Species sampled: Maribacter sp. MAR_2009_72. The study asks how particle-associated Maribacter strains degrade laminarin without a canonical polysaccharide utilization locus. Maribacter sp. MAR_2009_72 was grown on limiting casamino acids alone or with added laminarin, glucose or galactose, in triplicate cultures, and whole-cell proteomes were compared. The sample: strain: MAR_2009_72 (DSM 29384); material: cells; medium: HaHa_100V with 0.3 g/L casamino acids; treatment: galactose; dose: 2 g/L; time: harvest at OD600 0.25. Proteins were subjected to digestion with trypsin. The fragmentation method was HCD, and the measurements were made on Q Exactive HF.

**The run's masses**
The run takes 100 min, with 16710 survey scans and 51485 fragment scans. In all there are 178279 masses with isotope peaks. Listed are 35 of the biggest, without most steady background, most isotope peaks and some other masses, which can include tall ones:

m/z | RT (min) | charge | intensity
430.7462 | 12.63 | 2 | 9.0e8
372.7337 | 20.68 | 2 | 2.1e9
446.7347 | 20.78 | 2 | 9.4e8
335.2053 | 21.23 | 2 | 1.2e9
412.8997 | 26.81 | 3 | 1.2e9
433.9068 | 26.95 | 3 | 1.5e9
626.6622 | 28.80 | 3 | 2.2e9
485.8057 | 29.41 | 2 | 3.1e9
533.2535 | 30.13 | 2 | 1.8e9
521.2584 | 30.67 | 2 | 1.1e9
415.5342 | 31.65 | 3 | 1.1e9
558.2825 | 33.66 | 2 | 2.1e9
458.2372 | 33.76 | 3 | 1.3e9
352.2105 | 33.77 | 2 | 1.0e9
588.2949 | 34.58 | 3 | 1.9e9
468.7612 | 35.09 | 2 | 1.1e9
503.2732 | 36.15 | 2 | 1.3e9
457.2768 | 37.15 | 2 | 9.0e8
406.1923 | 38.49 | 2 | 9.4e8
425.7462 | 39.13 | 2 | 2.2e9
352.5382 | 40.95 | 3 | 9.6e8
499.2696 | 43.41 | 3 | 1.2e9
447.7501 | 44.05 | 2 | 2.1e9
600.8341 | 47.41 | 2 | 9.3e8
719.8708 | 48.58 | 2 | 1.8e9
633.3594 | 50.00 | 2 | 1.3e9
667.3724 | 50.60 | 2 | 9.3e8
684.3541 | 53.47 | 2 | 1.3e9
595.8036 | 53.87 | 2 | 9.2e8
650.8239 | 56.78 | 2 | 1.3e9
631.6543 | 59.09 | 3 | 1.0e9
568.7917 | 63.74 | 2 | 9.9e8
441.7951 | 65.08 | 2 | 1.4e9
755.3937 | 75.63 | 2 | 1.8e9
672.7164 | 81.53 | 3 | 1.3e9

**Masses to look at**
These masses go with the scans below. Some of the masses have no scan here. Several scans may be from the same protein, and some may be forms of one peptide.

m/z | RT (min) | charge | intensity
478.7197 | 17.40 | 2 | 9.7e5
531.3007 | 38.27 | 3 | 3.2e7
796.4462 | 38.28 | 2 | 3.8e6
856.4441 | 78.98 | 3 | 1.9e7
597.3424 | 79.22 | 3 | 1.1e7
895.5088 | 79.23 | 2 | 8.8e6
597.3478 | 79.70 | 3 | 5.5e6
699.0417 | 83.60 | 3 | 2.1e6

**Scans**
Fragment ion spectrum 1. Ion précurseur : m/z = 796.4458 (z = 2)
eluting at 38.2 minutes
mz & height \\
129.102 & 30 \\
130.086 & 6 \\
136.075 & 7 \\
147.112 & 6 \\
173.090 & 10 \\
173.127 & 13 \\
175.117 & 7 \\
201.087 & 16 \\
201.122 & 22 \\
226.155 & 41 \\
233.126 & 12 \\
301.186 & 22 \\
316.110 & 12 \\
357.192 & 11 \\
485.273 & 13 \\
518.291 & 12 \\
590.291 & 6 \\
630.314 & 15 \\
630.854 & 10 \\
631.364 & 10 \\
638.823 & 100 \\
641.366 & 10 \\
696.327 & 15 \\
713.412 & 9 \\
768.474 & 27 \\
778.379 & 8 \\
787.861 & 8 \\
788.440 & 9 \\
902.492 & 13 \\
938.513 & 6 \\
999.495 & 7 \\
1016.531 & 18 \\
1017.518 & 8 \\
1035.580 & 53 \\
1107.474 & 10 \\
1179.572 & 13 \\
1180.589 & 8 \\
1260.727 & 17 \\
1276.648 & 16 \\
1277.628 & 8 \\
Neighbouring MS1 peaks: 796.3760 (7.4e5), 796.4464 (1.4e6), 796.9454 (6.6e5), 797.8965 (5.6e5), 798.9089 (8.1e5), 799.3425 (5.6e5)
Peak identities:
m/z 147.112: y1
m/z 713.412: y6
m/z 938.513: y9
m/z 1035.580: y10
m/z 518.291: y10^2+
m/z 1260.727: y12
m/z 630.854: y12^2+
m/z 201.122: b2
m/z 129.102: y1-H2O
m/z 130.086: y1-NH3
m/z 173.127: a2
m/z 357.192: int. MPK
Call: TVMPKPGPAPEINLK, 90%

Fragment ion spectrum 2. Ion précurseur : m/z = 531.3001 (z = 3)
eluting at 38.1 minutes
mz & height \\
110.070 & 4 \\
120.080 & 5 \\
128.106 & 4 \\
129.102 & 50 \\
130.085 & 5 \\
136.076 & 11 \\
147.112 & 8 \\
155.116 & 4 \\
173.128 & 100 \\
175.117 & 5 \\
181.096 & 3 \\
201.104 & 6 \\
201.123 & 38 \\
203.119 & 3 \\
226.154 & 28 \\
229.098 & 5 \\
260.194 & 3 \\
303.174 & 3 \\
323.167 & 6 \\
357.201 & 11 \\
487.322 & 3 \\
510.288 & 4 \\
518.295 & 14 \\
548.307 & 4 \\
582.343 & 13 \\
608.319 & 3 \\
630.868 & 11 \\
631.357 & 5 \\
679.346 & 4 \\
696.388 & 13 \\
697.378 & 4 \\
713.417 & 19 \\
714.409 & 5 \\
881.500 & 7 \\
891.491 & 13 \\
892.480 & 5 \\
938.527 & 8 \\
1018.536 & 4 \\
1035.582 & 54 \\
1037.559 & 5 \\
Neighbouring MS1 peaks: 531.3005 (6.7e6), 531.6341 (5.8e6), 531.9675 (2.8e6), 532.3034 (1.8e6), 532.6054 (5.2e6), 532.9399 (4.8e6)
Same neutral mass as scan 1, at another charge and at about the same time. Shared peaks include scan 1's b2, y1, y6, y9, y10, y10^2+ and y12^2+.
Peak identities:
m/z 147.112: y1
m/z 260.194: y2
m/z 487.322: y4
m/z 713.417: y6
m/z 881.500: y8
m/z 938.527: y9
m/z 1035.582: y10
m/z 518.295: y10^2+
m/z 582.343: y11^2+
m/z 630.868: y12^2+
m/z 696.388: y13^2+
m/z 201.123: b2
m/z 129.102: y1-H2O
m/z 130.085: y1-NH3
m/z 173.128: a2
m/z 226.154: int. PK
Call: TVMPKPGPAPEINLK, 99%

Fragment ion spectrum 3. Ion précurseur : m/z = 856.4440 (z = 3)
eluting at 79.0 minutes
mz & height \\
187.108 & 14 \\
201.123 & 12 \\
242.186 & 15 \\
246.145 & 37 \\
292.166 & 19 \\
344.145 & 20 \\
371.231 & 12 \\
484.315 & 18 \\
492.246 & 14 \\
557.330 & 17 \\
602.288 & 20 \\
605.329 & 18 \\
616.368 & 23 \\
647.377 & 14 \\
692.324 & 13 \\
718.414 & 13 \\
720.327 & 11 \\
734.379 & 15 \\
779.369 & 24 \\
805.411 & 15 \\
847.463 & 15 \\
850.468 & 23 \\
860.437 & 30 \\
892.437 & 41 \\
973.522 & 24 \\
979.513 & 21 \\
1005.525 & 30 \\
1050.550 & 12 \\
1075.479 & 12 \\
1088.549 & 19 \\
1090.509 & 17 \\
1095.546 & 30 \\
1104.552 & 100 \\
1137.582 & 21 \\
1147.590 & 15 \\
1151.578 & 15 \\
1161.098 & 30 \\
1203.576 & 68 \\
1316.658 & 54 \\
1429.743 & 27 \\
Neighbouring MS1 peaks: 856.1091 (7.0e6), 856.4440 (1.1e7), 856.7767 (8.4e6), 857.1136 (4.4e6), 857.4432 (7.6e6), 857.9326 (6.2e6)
Peak identities:
m/z 246.145: y3
m/z 616.368: y6
m/z 850.468: y8
m/z 979.513: y9
m/z 1050.550: y10
m/z 1137.582: y11
m/z 242.186: b2
m/z 557.330: b5
m/z 860.437: b8
m/z 973.522: b9
m/z 1088.549: b10
m/z 1203.576: b11
m/z 602.288: b11^2+
m/z 1316.658: b12
m/z 1429.743: b13
m/z 1104.552: b20^2+
m/z 1161.098: b21^2+
m/z 1095.546: b20-H2O^2+
m/z 201.123: int. LS
m/z 292.166: int. YK
m/z 344.145: int. IDD
m/z 371.231: int. KEI
m/z 484.315: int. KEII
m/z 492.246: int. EAYK
Call: IKLSDSSEIDDLLSAEAYKEIIGG at M+1, 99%

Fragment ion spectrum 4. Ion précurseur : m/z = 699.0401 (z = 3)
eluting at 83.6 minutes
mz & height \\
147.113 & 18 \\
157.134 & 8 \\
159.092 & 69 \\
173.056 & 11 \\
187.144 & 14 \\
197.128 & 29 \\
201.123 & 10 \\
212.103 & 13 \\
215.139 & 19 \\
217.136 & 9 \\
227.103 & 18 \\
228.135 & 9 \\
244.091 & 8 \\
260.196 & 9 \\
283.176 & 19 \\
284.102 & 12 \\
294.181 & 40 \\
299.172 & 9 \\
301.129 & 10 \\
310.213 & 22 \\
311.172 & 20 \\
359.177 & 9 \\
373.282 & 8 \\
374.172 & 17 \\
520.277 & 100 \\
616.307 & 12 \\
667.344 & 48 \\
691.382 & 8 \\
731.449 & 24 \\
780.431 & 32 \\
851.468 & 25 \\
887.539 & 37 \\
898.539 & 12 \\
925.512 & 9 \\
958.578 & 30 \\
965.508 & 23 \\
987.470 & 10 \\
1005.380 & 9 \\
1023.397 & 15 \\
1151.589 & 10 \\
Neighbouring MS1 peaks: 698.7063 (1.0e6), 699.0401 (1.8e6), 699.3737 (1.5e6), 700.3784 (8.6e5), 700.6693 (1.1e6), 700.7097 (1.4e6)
Peak identities:
m/z 147.113: y1
m/z 294.181: y2
m/z 520.277: y4
m/z 667.344: y5
m/z 780.431: y6
m/z 851.468: y7
m/z 965.508: y8
m/z 1151.589: y9
m/z 215.139: b2
m/z 197.128: b2-H2O
m/z 310.213: b3-H2O
m/z 925.512: b10-H2O
m/z 187.144: a2
m/z 212.103: int. PGG
m/z 227.103: int. PE
m/z 299.172: int. NAL
m/z 301.129: int. WN
m/z 311.172: int. PGGV
m/z 374.172: int. FPE
m/z 159.092: Imm-W
Call: LTLPGGVSAFWNALFPEFK at M+1, 99%

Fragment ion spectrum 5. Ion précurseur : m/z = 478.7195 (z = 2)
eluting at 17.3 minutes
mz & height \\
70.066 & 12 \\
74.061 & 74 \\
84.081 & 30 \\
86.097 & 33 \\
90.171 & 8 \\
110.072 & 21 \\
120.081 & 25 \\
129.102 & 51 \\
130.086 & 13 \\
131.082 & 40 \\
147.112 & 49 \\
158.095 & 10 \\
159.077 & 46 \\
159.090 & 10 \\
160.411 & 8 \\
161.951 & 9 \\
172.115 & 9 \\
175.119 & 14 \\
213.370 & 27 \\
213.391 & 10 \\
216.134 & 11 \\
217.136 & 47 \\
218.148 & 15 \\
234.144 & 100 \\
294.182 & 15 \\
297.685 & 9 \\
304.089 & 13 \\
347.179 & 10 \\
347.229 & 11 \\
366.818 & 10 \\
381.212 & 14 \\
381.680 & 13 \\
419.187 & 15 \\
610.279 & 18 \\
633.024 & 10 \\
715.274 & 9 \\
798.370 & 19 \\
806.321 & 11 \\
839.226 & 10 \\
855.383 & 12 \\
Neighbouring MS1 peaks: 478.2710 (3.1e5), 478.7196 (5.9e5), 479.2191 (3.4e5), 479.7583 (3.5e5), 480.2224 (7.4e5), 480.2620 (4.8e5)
Peak identities:
m/z 147.112: y1
m/z 218.148: y2
m/z 381.212: y3
m/z 610.279: y5
m/z 798.370: y7
m/z 855.383: y8
m/z 159.077: b2
m/z 129.102: y1-H2O
m/z 130.086: y1-NH3
m/z 419.187: y8-H2O^2+
m/z 74.061: a1
m/z 131.082: a2
m/z 84.081: Imm-K-NH3
Call: TGSTNDYAK, 99%

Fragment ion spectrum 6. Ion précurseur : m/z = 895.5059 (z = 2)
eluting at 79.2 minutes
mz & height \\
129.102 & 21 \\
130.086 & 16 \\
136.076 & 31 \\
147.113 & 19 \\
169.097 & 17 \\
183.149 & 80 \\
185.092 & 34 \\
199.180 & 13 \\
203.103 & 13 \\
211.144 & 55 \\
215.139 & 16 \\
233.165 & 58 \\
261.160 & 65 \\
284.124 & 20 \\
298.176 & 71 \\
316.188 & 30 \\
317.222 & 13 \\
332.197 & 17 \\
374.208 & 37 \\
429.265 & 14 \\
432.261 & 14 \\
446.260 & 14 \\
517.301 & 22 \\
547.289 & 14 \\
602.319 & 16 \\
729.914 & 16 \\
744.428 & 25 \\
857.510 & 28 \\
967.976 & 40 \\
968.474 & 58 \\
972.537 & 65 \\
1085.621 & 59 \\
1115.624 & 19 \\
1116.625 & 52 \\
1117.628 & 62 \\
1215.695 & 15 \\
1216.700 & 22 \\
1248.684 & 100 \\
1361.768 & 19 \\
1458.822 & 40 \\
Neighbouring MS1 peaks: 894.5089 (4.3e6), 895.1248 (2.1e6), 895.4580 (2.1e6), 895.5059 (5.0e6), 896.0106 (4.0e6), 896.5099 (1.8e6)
Peak identities:
m/z 147.113: y1
m/z 317.222: y3
m/z 446.260: y4
m/z 517.301: y5
m/z 744.428: y7
m/z 857.510: y8
m/z 972.537: y9
m/z 1085.621: y10
m/z 1248.684: y11
m/z 1361.768: y12
m/z 1458.822: y13
m/z 729.914: y13^2+
m/z 261.160: b2
m/z 332.197: b3
m/z 129.102: y1-H2O
m/z 130.086: y1-NH3
m/z 233.165: a2
m/z 169.097: int. AP
m/z 183.149: int. PI-CO
m/z 211.144: int. PI
m/z 374.208: int. PIY
m/z 602.319: int. PIYLD
m/z 136.076: Imm-Y
Call: IFAPIYLDINIAEGIK, 99%

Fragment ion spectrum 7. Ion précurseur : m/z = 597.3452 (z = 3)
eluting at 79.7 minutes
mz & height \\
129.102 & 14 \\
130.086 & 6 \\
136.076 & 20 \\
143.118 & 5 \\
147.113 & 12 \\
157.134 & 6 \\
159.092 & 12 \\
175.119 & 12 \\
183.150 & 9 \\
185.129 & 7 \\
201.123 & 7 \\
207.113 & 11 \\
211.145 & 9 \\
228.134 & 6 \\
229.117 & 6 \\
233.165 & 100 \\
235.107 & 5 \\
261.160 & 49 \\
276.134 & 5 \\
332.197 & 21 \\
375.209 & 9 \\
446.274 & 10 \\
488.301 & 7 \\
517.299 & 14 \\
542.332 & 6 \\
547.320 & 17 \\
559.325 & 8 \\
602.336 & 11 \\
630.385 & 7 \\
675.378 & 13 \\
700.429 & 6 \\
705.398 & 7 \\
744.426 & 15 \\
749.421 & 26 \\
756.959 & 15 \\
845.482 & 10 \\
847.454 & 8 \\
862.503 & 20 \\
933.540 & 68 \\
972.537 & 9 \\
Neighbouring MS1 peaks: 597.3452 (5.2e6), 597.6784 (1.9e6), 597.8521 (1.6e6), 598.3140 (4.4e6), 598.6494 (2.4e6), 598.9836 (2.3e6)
The same neutral mass as scan 6, in a different charge state and at about the same time. Recurring here: that scan's b2, b3, y1, y5, y7 and y9.
Peak identities:
m/z 147.113: y1
m/z 517.299: y5
m/z 630.385: y6
m/z 744.426: y7
m/z 972.537: y9
m/z 261.160: b2
m/z 332.197: b3
m/z 542.332: b5
m/z 705.398: b6
m/z 129.102: y1-H2O
m/z 130.086: y1-NH3
m/z 233.165: a2
m/z 157.134: int. IA-CO
m/z 183.150: int. PI-CO
m/z 185.129: int. IA
m/z 201.123: int. LD-CO
m/z 211.145: int. PI
m/z 228.134: int. IN
m/z 229.117: int. LD
m/z 136.076: Imm-Y
Call: IFAPIYLDINIAEGIK, 90%

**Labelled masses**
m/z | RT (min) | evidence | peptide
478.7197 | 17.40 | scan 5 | TGSTNDYAK
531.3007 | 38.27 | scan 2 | TVMPKPGPAPEINLK
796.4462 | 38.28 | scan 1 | TVMPKPGPAPEINLK
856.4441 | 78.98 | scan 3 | IKLSDSSEIDDLLSAEAYKEIIGG at M+1
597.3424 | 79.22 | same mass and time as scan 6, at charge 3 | IFAPIYLDINIAEGIK
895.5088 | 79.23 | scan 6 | IFAPIYLDINIAEGIK
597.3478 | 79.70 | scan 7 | IFAPIYLDINIAEGIK
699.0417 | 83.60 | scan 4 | LTLPGGVSAFWNALFPEFK at M+1